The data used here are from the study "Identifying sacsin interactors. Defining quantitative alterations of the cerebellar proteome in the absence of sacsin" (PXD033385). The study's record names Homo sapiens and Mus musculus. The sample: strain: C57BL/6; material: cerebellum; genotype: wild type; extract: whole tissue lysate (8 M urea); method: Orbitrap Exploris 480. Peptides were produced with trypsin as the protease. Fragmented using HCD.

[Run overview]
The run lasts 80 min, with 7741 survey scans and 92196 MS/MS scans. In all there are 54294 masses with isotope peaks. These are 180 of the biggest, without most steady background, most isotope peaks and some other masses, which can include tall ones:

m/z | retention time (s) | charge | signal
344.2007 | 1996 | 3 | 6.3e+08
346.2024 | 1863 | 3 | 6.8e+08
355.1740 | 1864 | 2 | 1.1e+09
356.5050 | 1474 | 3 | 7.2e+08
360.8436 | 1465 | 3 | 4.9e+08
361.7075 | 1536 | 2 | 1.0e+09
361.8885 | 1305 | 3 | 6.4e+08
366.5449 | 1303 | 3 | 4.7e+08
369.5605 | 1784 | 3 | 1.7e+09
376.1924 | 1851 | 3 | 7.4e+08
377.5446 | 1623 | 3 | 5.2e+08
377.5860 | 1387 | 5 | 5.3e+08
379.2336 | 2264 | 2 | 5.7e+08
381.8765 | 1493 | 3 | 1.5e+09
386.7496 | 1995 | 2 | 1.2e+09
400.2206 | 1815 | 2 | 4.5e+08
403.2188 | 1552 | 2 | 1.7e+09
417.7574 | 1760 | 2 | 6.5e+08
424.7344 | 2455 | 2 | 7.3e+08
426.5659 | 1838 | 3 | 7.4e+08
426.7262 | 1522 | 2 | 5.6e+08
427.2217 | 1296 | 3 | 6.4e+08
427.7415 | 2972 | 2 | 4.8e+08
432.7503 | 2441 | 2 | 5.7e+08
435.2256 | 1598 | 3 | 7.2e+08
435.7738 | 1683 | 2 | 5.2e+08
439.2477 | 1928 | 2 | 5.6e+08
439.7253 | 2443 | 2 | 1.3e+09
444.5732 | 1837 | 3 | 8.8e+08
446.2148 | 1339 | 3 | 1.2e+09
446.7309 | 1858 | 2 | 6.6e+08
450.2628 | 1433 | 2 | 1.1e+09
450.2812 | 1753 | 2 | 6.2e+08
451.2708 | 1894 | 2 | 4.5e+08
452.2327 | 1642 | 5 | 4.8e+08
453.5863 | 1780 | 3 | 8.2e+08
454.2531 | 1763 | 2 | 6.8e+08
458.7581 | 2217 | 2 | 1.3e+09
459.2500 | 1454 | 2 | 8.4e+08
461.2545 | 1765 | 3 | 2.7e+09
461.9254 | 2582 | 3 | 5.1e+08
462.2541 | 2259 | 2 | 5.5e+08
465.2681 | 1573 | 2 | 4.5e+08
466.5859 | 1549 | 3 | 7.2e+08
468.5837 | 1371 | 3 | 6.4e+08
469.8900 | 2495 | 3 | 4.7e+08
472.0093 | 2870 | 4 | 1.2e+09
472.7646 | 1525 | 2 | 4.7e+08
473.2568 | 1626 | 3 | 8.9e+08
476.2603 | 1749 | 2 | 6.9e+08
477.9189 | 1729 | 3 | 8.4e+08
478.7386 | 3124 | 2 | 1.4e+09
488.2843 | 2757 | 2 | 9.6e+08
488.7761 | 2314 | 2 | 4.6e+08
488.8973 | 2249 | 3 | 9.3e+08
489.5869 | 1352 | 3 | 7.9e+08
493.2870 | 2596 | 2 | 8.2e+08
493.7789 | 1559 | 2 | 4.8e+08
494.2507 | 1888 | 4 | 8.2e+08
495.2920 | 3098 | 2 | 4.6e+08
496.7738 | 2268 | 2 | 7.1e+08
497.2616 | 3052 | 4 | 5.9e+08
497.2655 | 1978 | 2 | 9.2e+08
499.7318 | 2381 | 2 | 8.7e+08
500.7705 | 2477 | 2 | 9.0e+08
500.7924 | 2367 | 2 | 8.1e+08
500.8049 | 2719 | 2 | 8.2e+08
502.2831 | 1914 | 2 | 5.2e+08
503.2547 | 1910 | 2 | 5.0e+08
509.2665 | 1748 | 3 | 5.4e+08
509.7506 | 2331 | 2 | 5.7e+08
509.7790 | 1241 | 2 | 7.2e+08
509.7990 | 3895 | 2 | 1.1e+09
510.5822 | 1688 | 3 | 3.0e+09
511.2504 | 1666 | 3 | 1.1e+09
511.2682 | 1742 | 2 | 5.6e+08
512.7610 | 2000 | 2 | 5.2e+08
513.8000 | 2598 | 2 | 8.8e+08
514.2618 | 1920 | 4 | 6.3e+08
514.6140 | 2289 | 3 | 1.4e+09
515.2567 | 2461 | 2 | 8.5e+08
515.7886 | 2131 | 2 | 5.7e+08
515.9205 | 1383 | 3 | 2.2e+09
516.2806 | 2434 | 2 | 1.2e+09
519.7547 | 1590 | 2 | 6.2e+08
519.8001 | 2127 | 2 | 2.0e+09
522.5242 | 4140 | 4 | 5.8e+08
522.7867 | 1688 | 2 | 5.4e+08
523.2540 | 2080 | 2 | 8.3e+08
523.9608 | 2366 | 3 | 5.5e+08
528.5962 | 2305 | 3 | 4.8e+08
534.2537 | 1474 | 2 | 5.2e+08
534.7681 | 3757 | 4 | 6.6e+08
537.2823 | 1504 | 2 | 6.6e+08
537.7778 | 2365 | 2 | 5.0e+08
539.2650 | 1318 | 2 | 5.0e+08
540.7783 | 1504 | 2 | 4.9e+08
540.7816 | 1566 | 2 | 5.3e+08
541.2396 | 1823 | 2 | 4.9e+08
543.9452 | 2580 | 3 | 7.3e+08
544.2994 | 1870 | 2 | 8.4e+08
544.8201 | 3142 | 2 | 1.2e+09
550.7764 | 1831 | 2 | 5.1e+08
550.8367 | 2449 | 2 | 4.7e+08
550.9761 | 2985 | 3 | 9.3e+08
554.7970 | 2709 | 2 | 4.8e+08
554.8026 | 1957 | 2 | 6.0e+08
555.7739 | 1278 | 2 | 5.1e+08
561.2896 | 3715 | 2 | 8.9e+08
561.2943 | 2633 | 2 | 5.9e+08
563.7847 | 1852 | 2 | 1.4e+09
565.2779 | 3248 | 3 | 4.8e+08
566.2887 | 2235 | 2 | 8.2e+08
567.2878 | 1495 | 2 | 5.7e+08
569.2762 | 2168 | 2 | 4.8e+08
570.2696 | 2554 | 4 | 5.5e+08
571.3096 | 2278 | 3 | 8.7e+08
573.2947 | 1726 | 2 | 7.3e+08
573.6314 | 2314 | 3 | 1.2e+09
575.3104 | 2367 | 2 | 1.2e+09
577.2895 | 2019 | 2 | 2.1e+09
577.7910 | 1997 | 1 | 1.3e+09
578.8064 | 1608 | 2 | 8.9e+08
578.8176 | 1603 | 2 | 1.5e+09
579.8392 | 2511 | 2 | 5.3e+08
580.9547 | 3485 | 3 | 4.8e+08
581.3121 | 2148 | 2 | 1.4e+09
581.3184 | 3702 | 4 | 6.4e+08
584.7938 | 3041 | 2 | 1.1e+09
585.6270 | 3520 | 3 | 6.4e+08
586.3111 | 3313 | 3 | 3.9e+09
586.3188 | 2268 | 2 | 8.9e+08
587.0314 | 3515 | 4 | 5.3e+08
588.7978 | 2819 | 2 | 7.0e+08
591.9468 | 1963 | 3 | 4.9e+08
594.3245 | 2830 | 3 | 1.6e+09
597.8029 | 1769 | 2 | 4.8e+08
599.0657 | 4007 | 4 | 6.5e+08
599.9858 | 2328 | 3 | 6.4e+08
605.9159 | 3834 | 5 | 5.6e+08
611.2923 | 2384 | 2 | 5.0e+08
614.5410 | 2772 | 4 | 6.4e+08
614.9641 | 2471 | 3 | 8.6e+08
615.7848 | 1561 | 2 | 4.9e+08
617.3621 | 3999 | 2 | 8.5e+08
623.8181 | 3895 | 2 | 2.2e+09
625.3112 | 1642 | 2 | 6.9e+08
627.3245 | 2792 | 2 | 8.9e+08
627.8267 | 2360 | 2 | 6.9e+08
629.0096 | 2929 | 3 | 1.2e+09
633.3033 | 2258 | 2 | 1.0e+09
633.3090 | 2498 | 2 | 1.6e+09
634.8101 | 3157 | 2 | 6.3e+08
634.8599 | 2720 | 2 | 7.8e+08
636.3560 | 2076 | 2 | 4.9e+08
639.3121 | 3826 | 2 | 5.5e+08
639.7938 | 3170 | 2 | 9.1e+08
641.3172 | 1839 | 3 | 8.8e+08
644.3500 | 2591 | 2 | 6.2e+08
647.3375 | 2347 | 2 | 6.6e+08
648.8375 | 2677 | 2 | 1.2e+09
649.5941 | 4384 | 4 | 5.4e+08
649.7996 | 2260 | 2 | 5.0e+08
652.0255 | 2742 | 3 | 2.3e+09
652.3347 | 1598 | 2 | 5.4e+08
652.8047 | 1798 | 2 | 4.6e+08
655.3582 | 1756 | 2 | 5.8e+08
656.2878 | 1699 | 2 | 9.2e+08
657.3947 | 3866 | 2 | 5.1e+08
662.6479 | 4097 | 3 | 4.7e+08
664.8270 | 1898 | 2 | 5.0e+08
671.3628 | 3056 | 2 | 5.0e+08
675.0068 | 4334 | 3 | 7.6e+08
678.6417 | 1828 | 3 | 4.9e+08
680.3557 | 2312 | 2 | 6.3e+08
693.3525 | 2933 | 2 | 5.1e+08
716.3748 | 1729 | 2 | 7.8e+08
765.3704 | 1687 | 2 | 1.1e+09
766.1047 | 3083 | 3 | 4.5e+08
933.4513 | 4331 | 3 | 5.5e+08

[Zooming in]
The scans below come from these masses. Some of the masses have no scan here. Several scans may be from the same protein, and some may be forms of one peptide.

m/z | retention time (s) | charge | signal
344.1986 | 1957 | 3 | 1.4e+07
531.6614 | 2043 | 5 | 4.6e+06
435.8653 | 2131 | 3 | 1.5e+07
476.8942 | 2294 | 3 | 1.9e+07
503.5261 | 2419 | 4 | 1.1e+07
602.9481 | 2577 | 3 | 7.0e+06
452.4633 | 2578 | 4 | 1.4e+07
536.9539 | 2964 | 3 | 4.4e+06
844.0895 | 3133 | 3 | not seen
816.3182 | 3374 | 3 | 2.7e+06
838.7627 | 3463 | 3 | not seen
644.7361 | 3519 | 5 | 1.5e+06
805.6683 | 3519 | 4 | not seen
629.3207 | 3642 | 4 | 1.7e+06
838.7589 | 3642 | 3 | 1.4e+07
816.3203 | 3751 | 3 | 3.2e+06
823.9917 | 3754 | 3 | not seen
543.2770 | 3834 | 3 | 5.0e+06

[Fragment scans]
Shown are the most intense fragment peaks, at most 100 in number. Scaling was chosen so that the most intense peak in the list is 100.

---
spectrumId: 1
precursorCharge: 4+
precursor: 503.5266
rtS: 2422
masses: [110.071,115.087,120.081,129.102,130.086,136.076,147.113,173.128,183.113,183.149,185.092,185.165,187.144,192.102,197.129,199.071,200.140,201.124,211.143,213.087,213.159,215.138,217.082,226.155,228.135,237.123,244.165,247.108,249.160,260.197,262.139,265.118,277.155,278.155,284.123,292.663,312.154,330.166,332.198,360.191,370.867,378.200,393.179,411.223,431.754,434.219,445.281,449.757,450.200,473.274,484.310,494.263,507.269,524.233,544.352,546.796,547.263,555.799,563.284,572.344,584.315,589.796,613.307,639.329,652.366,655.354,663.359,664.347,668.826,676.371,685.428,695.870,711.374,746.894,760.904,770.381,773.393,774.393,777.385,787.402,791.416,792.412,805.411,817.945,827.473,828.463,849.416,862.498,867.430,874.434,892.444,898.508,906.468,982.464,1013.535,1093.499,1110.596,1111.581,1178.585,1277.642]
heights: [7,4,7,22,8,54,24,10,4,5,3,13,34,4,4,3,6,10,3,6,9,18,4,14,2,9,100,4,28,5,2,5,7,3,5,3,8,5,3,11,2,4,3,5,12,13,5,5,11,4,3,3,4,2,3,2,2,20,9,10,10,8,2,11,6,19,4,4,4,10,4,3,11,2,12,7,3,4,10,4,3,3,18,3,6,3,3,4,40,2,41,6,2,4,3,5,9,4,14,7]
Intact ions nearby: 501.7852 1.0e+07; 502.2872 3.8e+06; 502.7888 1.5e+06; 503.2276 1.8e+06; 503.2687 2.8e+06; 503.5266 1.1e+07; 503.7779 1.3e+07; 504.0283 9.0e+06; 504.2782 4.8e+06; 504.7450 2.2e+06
Peak assignments:
y(1) +K: 147.113
y(2) +P: 244.165
y(5)+++ +RKD: 215.138
y(7) +PS: 827.473
y(8) +A: 898.508
y(8)++: 449.757
y(9) +D: 1013.535
y(9)++: 507.269
y(10) +P: 1110.596
y(10)++: 555.799
y(10)+++: 370.867
y(11)++ +D: 613.307
y(13)++ +LT[Dehydrated]: 711.374
y(14)++ +V: 760.904
b(2) +LY: 277.155
b(3) +T: 378.200
y(1)-H2O: 129.102
y(1)-NH3: 130.086
y(2)-H2O: 226.155
y(10)-H2O++: 546.796
b(3)-H2O: 360.191
b(4)-H2O: 473.274
b(5)-H2O: 572.344
b(6)-H2O: 685.428
b(15)-H2O++: 817.945
a(2): 249.160
PDA internal: 284.123
LT[Dehydrated]D internal: 312.154
VLT[Dehydrated]D internal: 411.223
PSRKD internal: 584.315
immonium Y: 136.076
Interpretation: LYTLVLT[Dehydrated]DPDAPSRKDPK [likely, 80%]; else LYTLVLTD[Dehydrated]PDAPSRKDPK [unlikely, 5%]

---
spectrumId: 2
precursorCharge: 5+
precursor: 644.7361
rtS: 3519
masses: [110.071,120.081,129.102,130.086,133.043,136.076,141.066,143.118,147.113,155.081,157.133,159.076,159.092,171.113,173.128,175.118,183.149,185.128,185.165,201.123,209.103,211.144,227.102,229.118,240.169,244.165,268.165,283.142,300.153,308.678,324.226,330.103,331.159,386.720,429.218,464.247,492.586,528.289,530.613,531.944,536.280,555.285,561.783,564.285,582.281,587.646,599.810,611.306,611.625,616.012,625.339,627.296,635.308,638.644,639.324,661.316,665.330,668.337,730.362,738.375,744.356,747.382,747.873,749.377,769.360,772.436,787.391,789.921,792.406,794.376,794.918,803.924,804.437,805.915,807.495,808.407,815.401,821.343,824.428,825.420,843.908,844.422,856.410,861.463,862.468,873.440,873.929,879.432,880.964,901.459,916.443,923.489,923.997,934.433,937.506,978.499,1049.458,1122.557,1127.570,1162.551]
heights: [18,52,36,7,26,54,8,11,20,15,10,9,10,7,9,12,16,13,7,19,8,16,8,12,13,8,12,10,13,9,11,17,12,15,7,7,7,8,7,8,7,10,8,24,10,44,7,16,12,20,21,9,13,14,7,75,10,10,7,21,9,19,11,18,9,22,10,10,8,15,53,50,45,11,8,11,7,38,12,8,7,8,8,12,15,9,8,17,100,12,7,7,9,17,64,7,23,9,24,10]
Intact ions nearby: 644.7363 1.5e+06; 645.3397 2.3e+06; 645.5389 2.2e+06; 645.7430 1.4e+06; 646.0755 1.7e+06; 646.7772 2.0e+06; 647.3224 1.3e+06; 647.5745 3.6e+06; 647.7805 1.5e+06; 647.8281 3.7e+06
Peak assignments:
y(1) +K: 147.113
y(6): 661.316
y(6)++: 331.159
y(7) +C[Carbamidomethyl]: 821.343
y(8) +L: 934.433
y(9) +D: 1049.458
y(10) +L: 1162.551
b(14)++: 747.382
b(15)++ +I: 803.924
b(15)+++: 536.280
b(17)++ +PG: 880.964
b(17)+++: 587.646
b(18)++ +I: 937.506
b(18)+++: 625.339
y(1)-H2O: 129.102
y(1)-NH3: 130.086
y(12)-NH3++: 665.330
b(7)-H2O: 824.428
b(8)-H2O: 923.489
b(14)-H2O++: 738.375
b(15)-H2O++: 794.918
AS-H2O internal: 141.066
VA-CO internal: 143.118
PG internal: 155.081
LA-CO internal: 157.133
AS internal: 159.076
VA internal: 171.113
SI-CO internal: 173.128
IP-CO internal: 183.149
LA internal: 185.128
SI internal: 201.123
IP internal: 211.144
LD internal: 229.118
IPG internal: 268.165
ALD internal: 300.153
immonium H: 110.071
immonium C(cam): 133.043
immonium Y: 136.076
Interpretation: YRQVASHVGLHSASIPGILALDLC[Carbamidomethyl]PSDTNK [probable, 90%]

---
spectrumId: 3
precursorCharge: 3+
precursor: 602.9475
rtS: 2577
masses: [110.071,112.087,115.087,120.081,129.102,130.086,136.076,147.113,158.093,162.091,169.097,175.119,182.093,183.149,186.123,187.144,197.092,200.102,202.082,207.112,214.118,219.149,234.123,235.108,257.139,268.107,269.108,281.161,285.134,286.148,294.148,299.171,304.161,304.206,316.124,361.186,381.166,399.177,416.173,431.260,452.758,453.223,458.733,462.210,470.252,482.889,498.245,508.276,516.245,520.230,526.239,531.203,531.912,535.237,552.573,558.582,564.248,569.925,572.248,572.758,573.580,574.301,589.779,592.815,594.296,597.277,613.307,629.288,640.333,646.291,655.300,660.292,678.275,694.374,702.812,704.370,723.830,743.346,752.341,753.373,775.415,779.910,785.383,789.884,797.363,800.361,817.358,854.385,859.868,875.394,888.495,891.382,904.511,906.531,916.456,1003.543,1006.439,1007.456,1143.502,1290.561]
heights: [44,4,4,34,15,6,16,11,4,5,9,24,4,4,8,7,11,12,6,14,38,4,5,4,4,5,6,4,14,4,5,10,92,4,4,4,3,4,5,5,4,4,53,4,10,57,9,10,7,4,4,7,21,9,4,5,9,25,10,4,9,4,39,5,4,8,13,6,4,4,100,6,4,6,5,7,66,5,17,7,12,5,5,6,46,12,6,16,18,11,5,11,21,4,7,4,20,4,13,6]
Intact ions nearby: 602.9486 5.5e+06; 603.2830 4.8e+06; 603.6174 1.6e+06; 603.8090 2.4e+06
Peak assignments:
y(1) +R: 175.119
y(2) +E: 304.161
y(8): 916.456
y(8)++: 458.733
y(9)++ +D: 516.245
y(10)++ +F: 589.779
y(11)++ +M: 655.300
y(12)++ +H: 723.830
y(12)+++: 482.889
y(13)++ +F: 797.363
y(13)+++: 531.912
y(14)++ +N: 854.385
y(14)+++: 569.925
b(2) +VN: 214.118
b(3) +F: 361.186
b(4) +H: 498.245
b(5) +M: 629.288
b(7) +FD: 891.382
b(13)++: 752.341
y(1)-NH3: 158.093
y(2)-H2O: 286.148
y(6)-NH3: 743.346
y(7)-NH3: 800.361
y(11)-H2O++: 646.291
b(2)-NH3: 197.092
a(2): 186.123
a(4): 470.252
p-NH3+++: 597.277
FH-CO internal: 257.139
HM internal: 269.108
FH internal: 285.134
NFH internal: 399.177
FHM internal: 416.173
HMFD internal: 531.203
immonium H: 110.071
immonium R-NH3: 112.087
immonium F: 120.081
Interpretation: VNFHMFDVGGQRDER [confident, 99%]
Another precursor seems to contribute: QAVPISVPTYK/2 at m/z 601.84, with y(1) 147.113, b(2) 200.102, b(3) 299.171, y(4) 508.276, y(6) 694.374, y(8) 904.511

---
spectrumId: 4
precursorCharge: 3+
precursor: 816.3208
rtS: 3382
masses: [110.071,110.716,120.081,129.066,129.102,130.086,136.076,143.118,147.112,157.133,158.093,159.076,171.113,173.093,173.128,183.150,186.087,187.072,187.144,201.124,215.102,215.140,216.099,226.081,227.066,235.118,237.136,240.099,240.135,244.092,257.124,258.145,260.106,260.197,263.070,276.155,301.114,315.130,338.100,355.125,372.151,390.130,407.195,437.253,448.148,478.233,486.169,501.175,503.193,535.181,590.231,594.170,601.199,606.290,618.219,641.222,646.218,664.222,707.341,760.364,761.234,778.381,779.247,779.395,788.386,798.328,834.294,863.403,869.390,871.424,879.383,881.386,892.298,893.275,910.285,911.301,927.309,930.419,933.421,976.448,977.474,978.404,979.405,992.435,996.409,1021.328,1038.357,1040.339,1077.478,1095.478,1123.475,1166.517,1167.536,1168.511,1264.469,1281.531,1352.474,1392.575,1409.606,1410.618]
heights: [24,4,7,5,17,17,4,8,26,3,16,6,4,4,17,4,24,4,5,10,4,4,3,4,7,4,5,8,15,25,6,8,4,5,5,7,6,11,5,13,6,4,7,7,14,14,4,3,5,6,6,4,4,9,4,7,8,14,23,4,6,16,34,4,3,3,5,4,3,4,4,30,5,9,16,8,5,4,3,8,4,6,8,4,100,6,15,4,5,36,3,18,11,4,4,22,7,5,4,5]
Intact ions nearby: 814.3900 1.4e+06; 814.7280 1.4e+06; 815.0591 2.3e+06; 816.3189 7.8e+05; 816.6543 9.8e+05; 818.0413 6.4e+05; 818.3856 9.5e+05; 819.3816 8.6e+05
Peak assignments:
y(1) +K: 147.112
y(2) +E: 276.155
y(3) +M: 407.195
y(4) +A: 478.233
y(5) +Q: 606.290
y(6) +T: 707.341
y(7) +A: 778.381
y(8) +C: 881.386
y(9) +D: 996.409
y(10) +V: 1095.478
y(11) +A: 1166.517
y(12) +D: 1281.531
y(13) +Q: 1409.606
b(2) +NA: 186.087
b(3) +D: 301.114
b(4) +M[Oxidation]: 448.148
b(5) +S: 535.181
b(6) +E: 664.222
b(7) +D: 779.247
b(8) +M: 910.285
b(9) +Q: 1038.357
b(12) +QDA: 1352.474
y(1)-H2O: 129.102
y(1)-NH3: 130.086
y(2)-H2O: 258.145
y(7)-H2O: 760.364
y(9)-H2O: 978.404
y(10)-H2O: 1077.478
y(13)-NH3: 1392.575
b(6)-H2O: 646.218
b(7)-H2O: 761.234
b(9)-NH3: 1021.328
a(2): 158.093
AV-CO internal: 143.118
AD-CO internal: 159.076
AV internal: 171.113
AT internal: 173.093
AD internal: 187.072
VD internal: 215.102
QD-CO internal: 216.099
QD internal: 244.092
QQ internal: 257.124
MQ internal: 260.106
DM[Oxidation] internal: 263.070
QDA internal: 315.130
QQD internal: 372.151
DMQQ internal: 503.193
y(13) iso1: 1410.618
Interpretation: NADM[Oxidation]SEDMQQDAVDCATQAMEK [confident, 99%]

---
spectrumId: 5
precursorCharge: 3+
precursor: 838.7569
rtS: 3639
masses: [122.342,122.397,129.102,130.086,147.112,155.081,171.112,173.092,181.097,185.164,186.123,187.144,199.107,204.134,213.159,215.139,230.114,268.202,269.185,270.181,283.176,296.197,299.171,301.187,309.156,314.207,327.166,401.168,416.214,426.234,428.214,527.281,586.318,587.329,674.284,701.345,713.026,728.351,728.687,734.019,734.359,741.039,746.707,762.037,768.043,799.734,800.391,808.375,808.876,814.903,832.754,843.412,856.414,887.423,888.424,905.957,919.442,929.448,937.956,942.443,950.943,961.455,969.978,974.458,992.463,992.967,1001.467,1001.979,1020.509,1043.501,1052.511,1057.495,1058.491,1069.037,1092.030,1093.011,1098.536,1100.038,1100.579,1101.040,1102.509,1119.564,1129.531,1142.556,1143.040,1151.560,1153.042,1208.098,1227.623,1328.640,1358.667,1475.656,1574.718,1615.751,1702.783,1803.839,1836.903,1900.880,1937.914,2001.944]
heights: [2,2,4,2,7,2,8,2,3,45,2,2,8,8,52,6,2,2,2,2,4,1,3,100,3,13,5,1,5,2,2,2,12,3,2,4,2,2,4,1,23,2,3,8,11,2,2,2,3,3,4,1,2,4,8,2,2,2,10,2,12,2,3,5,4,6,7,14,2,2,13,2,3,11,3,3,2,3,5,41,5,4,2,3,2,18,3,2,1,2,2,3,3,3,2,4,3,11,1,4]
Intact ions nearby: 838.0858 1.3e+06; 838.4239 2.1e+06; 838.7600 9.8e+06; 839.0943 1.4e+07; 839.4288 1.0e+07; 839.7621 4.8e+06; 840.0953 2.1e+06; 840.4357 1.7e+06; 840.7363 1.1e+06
Peak assignments:
y(1) +K: 147.112
y(2) +G: 204.134
y(3) +P: 301.187
y(4) +D: 416.214
y(6) +GL: 586.318
y(7) +D: 701.345
y(8) +W: 887.423
y(9) +S: 974.458
y(13): 1358.667
y(15)++ +NR: 814.903
y(16)++ +M[Oxidation]: 888.424
y(17)++ +V: 937.956
y(18)++ +Q: 1001.979
y(19)++ +T: 1052.511
y(20)++ +P: 1101.040
y(20)+++: 734.359
y(21)++ +T: 1151.560
y(21)+++: 768.043
y(22)++ +L: 1208.098
b(2) +VL: 213.159
b(3) +T: 314.207
y(1)-H2O: 129.102
y(1)-NH3: 130.086
y(2)-H2O: 186.123
y(3)-H2O: 283.176
y(17)-CH4SO++: 905.957
y(17)-NH3++: 929.448
y(19)-CH4SO++: 1020.509
y(19)-H2O++: 1043.501
y(20)-CH4SO++: 1069.037
y(20)-H2O++: 1092.030
y(21)-CH4SO++: 1119.564
y(21)-H2O++: 1142.556
y(21)-NH3++: 1143.040
b(3)-H2O: 296.197
b(20)-H2O++: 1098.536
a(2): 185.164
p-H2O+++: 832.754
PG internal: 155.081
GL internal: 171.112
TP-H2O internal: 181.097
LT-CO internal: 187.144
TP internal: 199.107
LT internal: 215.139
TQ internal: 230.114
PTQ-H2O internal: 309.156
PTQ internal: 327.166
DGLD internal: 401.168
PTQV internal: 426.234
TPTQ internal: 428.214
Interpretation: VLTPTQVM[Oxidation]NRPSSISWDGLDPGK [confident, 99%]

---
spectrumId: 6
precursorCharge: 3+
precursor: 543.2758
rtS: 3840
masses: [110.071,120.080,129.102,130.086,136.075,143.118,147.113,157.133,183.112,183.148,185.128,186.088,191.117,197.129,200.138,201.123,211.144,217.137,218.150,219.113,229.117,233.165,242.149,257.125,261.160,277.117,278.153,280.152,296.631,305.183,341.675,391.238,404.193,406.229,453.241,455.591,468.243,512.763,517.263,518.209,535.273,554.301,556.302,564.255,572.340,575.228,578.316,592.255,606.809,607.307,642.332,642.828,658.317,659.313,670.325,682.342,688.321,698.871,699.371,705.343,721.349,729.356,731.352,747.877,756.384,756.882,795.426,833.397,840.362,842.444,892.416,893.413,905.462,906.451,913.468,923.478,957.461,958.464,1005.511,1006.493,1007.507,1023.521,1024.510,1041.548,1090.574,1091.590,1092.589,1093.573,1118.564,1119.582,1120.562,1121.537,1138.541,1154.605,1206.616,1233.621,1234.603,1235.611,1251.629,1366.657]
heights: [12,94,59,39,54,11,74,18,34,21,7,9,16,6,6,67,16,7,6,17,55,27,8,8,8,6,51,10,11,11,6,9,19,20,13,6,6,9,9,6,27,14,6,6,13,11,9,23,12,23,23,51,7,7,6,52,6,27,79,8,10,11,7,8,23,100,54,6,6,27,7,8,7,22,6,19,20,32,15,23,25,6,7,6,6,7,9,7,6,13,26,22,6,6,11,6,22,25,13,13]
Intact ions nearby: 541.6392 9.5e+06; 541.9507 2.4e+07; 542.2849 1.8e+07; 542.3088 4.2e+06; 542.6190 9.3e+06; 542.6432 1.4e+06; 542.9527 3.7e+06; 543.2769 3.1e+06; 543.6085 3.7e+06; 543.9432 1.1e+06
Peak assignments:
y(1) +K: 147.113
y(2) +A: 218.150
y(3) +S: 305.183
y(4) +T: 406.229
y(5) +E: 535.273
y(6) +F: 682.342
y(6)++: 341.675
y(7) +L: 795.426
y(8) +Q: 923.478
b(2) +FA: 219.113
b(4) +GQ: 404.193
b(6) +MG: 592.255
b(7) +I: 705.343
b(8) +Q: 833.397
y(1)-H2O: 129.102
y(1)-NH3: 130.086
y(2)-H2O: 200.138
y(2)-NH3: 201.123
y(5)-H2O: 517.263
y(8)-NH3: 906.451
y(8)-H2O++: 453.241
y(11)-H2O: 1206.616
b(5)-NH3: 518.209
b(6)-NH3: 575.228
a(2): 191.117
AGQ internal: 257.125
immonium F: 120.080
Interpretation: FAGQMGIQLFETSAK [confident, 99%]

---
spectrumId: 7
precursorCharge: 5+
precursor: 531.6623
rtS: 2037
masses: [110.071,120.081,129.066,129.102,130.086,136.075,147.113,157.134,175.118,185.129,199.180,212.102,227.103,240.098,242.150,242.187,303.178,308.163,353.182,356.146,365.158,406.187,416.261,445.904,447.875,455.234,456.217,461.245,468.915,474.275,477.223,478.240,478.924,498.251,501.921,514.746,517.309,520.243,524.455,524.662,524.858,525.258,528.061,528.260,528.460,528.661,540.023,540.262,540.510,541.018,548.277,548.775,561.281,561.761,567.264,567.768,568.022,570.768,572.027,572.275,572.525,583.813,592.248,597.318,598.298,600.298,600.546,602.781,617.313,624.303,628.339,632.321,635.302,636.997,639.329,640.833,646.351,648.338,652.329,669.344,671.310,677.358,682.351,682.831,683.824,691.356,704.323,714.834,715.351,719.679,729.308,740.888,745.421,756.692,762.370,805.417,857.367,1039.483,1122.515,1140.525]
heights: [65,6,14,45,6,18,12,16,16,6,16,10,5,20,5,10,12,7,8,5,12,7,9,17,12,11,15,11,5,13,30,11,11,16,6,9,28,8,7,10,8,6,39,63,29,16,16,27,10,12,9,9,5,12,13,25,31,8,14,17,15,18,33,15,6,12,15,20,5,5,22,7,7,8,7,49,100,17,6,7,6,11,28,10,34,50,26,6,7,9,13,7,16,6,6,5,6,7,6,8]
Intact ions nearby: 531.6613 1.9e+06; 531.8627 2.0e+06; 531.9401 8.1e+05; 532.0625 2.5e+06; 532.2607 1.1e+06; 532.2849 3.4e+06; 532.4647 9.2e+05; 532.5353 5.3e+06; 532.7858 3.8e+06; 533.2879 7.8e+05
Peak assignments:
y(1) +R: 175.118
y(3) +AC[Carbamidomethyl]: 406.187
y(4) +A: 477.223
y(5) +D: 592.248
y(6) +H: 729.308
y(6)++: 365.158
y(7) +Q: 857.367
y(9)++ +LY: 567.264
y(10)++ +A: 602.781
y(11)++ +H: 671.310
y(11)+++: 447.875
y(12)++ +S: 714.834
y(18)+++: 719.679
y(19)+++ +Q: 762.370
b(2)-NH3: 240.098
b(3)-NH3: 353.182
b(6)-H2O: 682.351
b(9)-H2O++: 548.277
b(9)-NH3++: 548.775
b(11)-H2O++: 648.338
p-H2O^5: 528.061
p-NH3^5: 528.260
immonium H: 110.071
immonium Y: 136.075
p-NH3^5 iso1: 528.460
p-NH3^5 iso2: 528.661
Interpretation: QQLQTTRQELSHALYQHDAAC[Carbamidomethyl]R [confident, 99%]

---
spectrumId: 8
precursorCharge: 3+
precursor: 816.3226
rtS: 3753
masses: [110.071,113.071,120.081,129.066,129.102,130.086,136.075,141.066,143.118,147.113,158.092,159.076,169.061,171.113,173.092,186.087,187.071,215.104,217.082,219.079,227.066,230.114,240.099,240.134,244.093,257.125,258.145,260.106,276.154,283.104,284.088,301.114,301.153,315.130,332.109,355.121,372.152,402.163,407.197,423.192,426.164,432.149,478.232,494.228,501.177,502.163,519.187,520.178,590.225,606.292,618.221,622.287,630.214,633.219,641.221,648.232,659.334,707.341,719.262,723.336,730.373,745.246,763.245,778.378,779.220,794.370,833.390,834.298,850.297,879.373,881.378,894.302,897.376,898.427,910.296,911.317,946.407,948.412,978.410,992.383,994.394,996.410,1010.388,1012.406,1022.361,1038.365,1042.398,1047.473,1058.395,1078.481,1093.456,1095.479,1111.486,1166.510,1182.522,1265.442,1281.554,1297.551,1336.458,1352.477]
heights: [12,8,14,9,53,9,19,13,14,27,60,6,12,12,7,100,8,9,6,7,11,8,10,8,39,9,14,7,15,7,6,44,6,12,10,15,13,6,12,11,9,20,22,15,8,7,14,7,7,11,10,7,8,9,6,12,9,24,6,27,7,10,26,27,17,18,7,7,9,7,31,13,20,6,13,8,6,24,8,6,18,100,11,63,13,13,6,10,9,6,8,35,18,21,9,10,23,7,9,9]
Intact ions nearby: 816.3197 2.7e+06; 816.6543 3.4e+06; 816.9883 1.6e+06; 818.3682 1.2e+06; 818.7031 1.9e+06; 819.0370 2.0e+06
The same precursor as scan 4, but 6 min later. A modification may sit on another residue here, which would move the fragments between the two sites. The peaks in common include that scan's y(5), y(6), y(7), y(8), y(9), y(10), y(11) and y(12).
Peak assignments:
y(1) +K: 147.113
y(2) +E: 276.154
y(3) +M: 407.197
y(4) +A: 478.232
y(5) +Q: 606.292
y(6) +T: 707.341
y(7) +A: 778.378
y(8) +C: 881.378
y(9) +D: 996.410
y(10) +V: 1095.479
y(11) +A: 1166.510
y(12) +D: 1281.554
b(2) +NA: 186.087
b(3) +D: 301.114
b(4) +M: 432.149
b(5) +S: 519.187
b(6) +E: 648.232
b(7) +D: 763.245
b(8) +M[Oxidation]: 910.296
b(9) +Q: 1038.365
b(12) +QDA: 1352.477
y(1)-H2O: 129.102
y(1)-NH3: 130.086
y(2)-H2O: 258.145
y(9)-H2O: 978.410
b(2)-NH3: 169.061
b(3)-H2O: 283.104
b(3)-NH3: 284.088
b(5)-H2O: 501.177
b(5)-NH3: 502.163
b(6)-H2O: 630.214
b(7)-H2O: 745.246
a(2): 158.092
AV-CO internal: 143.118
AD-CO internal: 159.076
AV internal: 171.113
AT internal: 173.092
AD internal: 187.071
VD internal: 215.104
SE internal: 217.082
MS internal: 219.079
TQ internal: 230.114
QD internal: 244.093
QQ internal: 257.125
ATQ internal: 301.153
QDA internal: 315.130
SED internal: 332.109
QQD internal: 372.152
Interpretation: NADMSEDM[Oxidation]QQDAVDCATQAMEK [possible, 60%]; else NADMSEDMQQDAVDCATQAM[Oxidation]EK [unlikely, 35%]

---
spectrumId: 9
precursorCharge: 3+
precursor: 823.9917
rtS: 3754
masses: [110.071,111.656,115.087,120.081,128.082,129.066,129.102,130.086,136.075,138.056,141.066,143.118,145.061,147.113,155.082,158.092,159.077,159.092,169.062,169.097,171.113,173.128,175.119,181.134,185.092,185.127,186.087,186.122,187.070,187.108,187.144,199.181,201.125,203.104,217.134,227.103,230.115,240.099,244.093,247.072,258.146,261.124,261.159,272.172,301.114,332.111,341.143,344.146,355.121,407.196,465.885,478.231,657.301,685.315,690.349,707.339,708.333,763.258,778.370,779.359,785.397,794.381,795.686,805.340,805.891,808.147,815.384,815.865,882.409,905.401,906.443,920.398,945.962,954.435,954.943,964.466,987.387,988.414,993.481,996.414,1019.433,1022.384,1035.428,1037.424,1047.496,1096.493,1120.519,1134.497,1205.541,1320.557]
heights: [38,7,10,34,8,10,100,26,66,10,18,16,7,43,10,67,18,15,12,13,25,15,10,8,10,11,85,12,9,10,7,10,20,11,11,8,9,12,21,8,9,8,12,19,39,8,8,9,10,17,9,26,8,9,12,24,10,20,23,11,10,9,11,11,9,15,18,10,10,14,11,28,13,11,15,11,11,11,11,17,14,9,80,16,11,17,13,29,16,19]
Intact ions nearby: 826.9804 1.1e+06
Relative to scan 4, this peptide measures about 23.01 Da heavier. Shared peaks include that scan's b(2), b(3), y(1), y(3), y(4), y(6) and y(7).
Peak assignments:
y(1) +K: 147.113
y(3) +ME: 407.196
y(4) +A: 478.231
y(6) +TQ: 707.339
y(7) +A: 778.370
y(9) +D[Dehydrated]C[Carbamidomethyl]: 1035.428
y(10) +V: 1134.497
y(11) +A: 1205.541
y(12) +D: 1320.557
b(2) +NA: 186.087
b(3) +D: 301.114
b(7): 763.258
y(1)-H2O: 129.102
y(1)-NH3: 130.086
y(2)-H2O: 258.146
y(8)-H2O: 920.398
b(2)-NH3: 169.062
a(2): 158.092
SED internal: 332.111
Interpretation: NADMSEDMQQDAVD[Dehydrated]C[Carbamidomethyl]ATQAMEK [likely, 80%]; else NADMSEDMQQDAVDC[Carbamidomethyl]AT[Dehydrated]QAMEK [unlikely, 5%]

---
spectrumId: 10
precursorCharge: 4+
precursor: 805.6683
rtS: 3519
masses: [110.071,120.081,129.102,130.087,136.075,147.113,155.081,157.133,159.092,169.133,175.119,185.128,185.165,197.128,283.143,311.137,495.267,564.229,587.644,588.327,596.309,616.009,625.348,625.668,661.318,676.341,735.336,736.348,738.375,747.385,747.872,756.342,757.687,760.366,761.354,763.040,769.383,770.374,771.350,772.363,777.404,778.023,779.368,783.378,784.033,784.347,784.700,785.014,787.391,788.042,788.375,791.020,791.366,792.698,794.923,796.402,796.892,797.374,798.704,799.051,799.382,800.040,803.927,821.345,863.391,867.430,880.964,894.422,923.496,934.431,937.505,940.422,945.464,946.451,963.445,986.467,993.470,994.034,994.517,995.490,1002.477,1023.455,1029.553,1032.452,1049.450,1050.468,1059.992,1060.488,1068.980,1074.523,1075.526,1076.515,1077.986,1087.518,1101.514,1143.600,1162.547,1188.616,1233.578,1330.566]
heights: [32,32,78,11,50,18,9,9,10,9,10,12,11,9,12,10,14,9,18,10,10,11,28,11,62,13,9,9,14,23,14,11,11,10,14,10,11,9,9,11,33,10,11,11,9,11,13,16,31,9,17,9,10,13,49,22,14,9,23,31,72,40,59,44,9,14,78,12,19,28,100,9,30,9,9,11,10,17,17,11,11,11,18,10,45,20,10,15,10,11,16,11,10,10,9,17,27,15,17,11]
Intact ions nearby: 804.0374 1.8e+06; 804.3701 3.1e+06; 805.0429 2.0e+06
Same neutral mass as scan 2, in a different charge state and at about the same time. The peaks in common include scan 2's b(17)+++, b(18)++, y(1), y(6), y(7), y(8), y(9) and y(10).
Peak assignments:
y(1) +K: 147.113
y(6): 661.318
y(7) +C[Carbamidomethyl]: 821.345
y(8) +L: 934.431
y(9) +D: 1049.450
y(10) +L: 1162.547
y(11) +A: 1233.578
b(14)++: 747.385
b(15)++ +I: 803.927
b(17)++ +PG: 880.964
b(17)+++: 587.644
b(18)++ +I: 937.505
y(1)-H2O: 129.102
y(1)-NH3: 130.087
b(14)-H2O++: 738.375
b(15)-H2O++: 794.923
PG internal: 155.081
LA-CO internal: 157.133
LA internal: 185.128
immonium H: 110.071
immonium Y: 136.075
Interpretation: YRQVASHVGLHSASIPGILALDLC[Carbamidomethyl]PSDTNK [probable, 90%]

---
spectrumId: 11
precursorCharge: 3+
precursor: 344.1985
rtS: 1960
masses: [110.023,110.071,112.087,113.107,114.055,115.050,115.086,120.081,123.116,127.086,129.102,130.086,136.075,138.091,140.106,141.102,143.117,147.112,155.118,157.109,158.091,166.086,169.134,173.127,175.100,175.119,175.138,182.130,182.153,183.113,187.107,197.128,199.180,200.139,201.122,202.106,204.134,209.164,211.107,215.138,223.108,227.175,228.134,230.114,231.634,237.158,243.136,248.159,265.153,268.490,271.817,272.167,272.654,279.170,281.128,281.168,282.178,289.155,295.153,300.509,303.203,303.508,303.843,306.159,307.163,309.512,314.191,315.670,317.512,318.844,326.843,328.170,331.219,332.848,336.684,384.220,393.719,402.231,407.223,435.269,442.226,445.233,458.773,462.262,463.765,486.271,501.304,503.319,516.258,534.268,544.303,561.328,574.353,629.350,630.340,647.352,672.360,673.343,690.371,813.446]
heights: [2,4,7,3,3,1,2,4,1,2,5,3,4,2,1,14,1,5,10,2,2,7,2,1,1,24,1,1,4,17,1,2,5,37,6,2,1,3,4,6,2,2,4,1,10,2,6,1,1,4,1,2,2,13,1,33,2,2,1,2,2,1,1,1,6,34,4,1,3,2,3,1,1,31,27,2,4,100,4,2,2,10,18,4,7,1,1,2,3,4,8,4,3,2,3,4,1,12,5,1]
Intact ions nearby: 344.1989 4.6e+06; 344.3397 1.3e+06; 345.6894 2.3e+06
Peak assignments:
y(1) +R: 175.119
y(2) +R: 331.219
y(3) +M: 462.262
y(3)++: 231.634
y(4) +V: 561.328
y(4)++: 281.168
y(5) +E: 690.371
y(6)++ +I: 402.231
y(6)+++: 268.490
y(7)++ +L: 458.773
b(2) +NL: 228.134
y(1)-H2O: 157.109
y(1)-NH3: 158.091
y(2)-NH3: 314.191
y(3)-NH3: 445.233
y(4)-NH3: 544.303
y(4)-NH3++: 272.654
y(5)-H2O: 672.360
y(5)-NH3: 673.343
y(5)-H2O++: 336.684
y(6)-NH3++: 393.719
b(2)-NH3: 211.107
a(2): 200.139
LI-CO internal: 199.180
IE-CO internal: 215.138
LI internal: 227.175
IE internal: 243.136
EVMR internal: 516.258
immonium R-NH3: 112.087
Interpretation: NLIEVMRR [confident, 99%]

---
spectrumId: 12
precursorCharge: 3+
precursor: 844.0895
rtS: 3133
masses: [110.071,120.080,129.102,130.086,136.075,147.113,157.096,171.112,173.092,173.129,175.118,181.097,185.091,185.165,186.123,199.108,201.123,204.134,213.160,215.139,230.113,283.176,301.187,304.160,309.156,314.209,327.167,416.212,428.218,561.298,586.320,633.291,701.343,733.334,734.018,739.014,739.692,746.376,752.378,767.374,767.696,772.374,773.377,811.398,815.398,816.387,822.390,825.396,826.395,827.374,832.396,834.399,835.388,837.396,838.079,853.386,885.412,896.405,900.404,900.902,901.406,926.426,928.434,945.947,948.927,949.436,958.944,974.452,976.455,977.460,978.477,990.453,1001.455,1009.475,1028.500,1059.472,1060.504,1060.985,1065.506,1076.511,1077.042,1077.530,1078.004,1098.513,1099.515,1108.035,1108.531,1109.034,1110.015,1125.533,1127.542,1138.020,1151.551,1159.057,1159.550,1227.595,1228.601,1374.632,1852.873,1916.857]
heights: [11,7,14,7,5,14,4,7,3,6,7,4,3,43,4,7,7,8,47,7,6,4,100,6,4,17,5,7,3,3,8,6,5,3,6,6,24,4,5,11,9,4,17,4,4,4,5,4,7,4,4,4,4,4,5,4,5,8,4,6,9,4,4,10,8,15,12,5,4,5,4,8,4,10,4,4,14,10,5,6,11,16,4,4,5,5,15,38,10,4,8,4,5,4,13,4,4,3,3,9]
Relative to scan 5, the neutral mass is about 16.00 Da heavier. Recurring here: scan 5's b(2), b(3), y(1), y(2), y(3), y(4), y(6) and y(7). Shifted by that mass, divided by the ion's charge: that scan's y(9) to 990.453, y(16)++ to 896.405, y(17)++ to 945.947, y(19)++ to 1060.504, y(20)++ to 1109.034.
Peak assignments:
y(1) +K: 147.113
y(2) +G: 204.134
y(3) +P: 301.187
y(4) +D: 416.212
y(6) +GL: 586.320
y(7) +D: 701.343
y(9) +SW[Oxidation]: 990.453
y(13): 1374.632
y(16)++ +M[Oxidation]NR: 896.405
y(17)++ +V: 945.947
y(19)++ +TQ: 1060.504
y(20)++ +P: 1109.034
y(20)+++: 739.692
y(21)++ +T: 1159.550
y(21)+++: 773.377
b(2) +VL: 213.160
b(3) +T: 314.209
y(1)-H2O: 129.102
y(1)-NH3: 130.086
y(2)-H2O: 186.123
y(3)-H2O: 283.176
y(8)-H2O: 885.412
y(18)-NH3++: 1001.455
y(19)-CH4SO++: 1028.500
a(2): 185.165
p-H2O+++: 838.079
PS-CO internal: 157.096
GL internal: 171.112
SI-CO internal: 173.129
TP-H2O internal: 181.097
PS internal: 185.091
TP internal: 199.108
SI internal: 201.123
LT internal: 215.139
TQ internal: 230.113
PTQ-H2O internal: 309.156
PTQ internal: 327.167
Interpretation: VLTPTQVM[Oxidation]NRPSSISW[Oxidation]DGLDPGK [likely, 65%]

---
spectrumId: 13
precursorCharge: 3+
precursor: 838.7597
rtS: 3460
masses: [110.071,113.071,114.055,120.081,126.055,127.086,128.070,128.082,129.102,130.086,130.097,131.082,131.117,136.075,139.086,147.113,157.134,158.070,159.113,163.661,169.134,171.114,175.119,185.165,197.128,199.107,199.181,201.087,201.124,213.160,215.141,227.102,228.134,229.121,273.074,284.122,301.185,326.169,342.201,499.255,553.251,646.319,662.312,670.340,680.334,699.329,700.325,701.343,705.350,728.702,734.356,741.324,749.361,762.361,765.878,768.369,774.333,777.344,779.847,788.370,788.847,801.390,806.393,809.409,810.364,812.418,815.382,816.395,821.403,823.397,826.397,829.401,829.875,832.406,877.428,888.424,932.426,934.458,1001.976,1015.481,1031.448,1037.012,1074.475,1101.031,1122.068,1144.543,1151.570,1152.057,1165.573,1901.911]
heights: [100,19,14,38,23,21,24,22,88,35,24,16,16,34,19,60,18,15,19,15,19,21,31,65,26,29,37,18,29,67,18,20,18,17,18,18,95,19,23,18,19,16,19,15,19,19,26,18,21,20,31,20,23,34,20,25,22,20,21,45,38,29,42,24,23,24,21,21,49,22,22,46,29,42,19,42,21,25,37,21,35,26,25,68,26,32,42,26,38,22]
Peak assignments:
y(1) +K: 147.113
y(3) +PG: 301.185
y(7): 701.343
y(14)++: 765.878
y(16)++ +MN: 888.424
y(18)++ +QV: 1001.976
y(20)++ +PT: 1101.031
y(20)+++: 734.356
y(21)++ +T: 1151.570
b(2) +VL: 213.160
y(1)-H2O: 129.102
y(1)-NH3: 130.086
a(2): 185.165
LDP internal: 326.169
Interpretation: VLTPTQVMNRPSSISW[Oxidation]DGLDPGK [unlikely, 20%]; else VLTPTQVM[Oxidation]NRPSSISWDGLDPGK [unlikely, 10%]; else VLTPTQVMNRP[Oxidation]SSISWDGLDPGK [unlikely, 5%]

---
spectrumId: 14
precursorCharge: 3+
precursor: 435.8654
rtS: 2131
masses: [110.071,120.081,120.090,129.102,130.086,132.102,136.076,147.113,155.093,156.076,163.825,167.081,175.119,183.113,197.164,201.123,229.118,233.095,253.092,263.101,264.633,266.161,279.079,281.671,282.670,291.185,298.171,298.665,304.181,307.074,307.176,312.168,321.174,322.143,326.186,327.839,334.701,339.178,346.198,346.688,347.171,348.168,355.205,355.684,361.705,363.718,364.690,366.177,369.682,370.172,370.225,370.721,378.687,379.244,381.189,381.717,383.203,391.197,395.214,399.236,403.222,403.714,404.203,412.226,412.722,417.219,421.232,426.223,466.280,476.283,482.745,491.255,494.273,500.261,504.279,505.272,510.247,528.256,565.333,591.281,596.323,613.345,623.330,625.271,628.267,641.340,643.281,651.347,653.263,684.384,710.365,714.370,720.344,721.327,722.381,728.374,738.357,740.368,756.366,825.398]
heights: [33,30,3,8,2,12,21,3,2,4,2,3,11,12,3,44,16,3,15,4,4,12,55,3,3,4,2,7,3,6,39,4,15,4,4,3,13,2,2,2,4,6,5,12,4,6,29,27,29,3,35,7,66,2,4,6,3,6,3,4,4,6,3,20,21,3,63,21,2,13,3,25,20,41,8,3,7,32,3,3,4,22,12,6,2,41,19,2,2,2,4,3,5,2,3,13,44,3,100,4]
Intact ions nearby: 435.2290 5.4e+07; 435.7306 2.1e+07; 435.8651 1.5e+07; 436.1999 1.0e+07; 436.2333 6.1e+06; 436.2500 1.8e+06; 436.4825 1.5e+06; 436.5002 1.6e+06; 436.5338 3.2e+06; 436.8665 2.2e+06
Peak assignments: no ion series assigned
Interpretation: unassigned

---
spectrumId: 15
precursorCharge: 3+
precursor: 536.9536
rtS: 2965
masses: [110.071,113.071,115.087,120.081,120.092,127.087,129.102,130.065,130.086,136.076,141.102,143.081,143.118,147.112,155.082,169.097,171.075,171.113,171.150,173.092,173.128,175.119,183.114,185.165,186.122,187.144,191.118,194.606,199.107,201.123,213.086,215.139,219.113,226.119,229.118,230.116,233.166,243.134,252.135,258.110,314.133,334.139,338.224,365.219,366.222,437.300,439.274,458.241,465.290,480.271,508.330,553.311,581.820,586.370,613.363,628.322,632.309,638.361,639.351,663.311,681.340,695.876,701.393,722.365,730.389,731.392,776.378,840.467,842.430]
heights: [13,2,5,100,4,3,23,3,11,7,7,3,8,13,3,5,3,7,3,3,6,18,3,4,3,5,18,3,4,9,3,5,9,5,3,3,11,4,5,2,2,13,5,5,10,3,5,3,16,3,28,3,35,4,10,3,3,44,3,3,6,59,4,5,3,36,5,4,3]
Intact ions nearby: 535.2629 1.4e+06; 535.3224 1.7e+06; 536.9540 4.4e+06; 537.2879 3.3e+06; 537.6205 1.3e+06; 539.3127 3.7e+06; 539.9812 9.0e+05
Peak assignments:
y(1) +R: 175.119
y(5): 586.370
y(6) +D: 701.393
y(9)++ +TFR: 553.311
y(10)++ +G: 581.820
y(11)++ +L: 638.361
y(12)++ +D: 695.876
y(13)++ +A: 731.392
b(2) +FA: 219.113
b(3) +D: 334.139
y(7)-NH3: 840.467
a(2): 191.118
LG-CO internal: 143.118
LG internal: 171.113
DL-CO internal: 201.123
DL internal: 229.118
immonium F: 120.081
Interpretation: FADLGTFRDQAIVR [confident, 99%]

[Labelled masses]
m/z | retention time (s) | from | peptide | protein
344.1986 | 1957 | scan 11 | NLIEVMRR | Samm50
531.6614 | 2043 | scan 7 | QQLQTTRQELSHALYQHDAAC[Carbamidomethyl]R | Prpf19
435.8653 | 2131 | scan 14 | unlabelled | -
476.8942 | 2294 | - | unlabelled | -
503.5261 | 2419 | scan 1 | LYTLVLT[Dehydrated]DPDAPSRKDPK (site uncertain) | Pebp1
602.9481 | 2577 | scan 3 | VNFHMFDVGGQRDER | Gnas (or a close relative)
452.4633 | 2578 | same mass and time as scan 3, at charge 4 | VNFHMFDVGGQRDER | Gnas (or a close relative)
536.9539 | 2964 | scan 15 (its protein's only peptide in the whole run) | FADLGTFRDQAIVR | Cdh22 (rests on one peptide)
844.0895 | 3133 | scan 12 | VLTPTQVM[Oxidation]NRPSSISW[Oxidation]DGLDPGK (uncertain) | Pebp1, if the peptide is right
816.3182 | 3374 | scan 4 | NADM[Oxidation]SEDMQQDAVDCATQAMEK | Dynll2
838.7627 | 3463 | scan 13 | VLTPTQVMNRPSSISW[Oxidation]DGLDPGK (only a guess) | Pebp1, if the peptide is right
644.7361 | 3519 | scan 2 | YRQVASHVGLHSASIPGILALDLC[Carbamidomethyl]PSDTNK | Prpf19
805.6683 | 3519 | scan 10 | YRQVASHVGLHSASIPGILALDLC[Carbamidomethyl]PSDTNK | Prpf19
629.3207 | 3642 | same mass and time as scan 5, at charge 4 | VLTPTQVM[Oxidation]NRPSSISWDGLDPGK | Pebp1
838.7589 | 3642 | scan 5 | VLTPTQVM[Oxidation]NRPSSISWDGLDPGK | Pebp1
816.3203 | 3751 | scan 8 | NADMSEDM[Oxidation]QQDAVDCATQAMEK (site uncertain) | Dynll2
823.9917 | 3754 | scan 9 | NADMSEDMQQDAVD[Dehydrated]C[Carbamidomethyl]ATQAMEK (site uncertain) | Dynll2
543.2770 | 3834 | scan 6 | FAGQMGIQLFETSAK | Rab35

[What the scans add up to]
- Scans 1 and 5: 2 peptides of Phosphatidylethanolamine-binding protein 1 (Pebp1, P70296). These scans cover residues 40-80 of its 187 residues. Scans 12 and 13 may belong here too.
- Scans 2, 7 and 10: 2 peptides of Pre-mRNA-processing factor 19 (Prpf19, Q99KP6). These scans cover residues 94-115 and 207-236 of its 504 residues.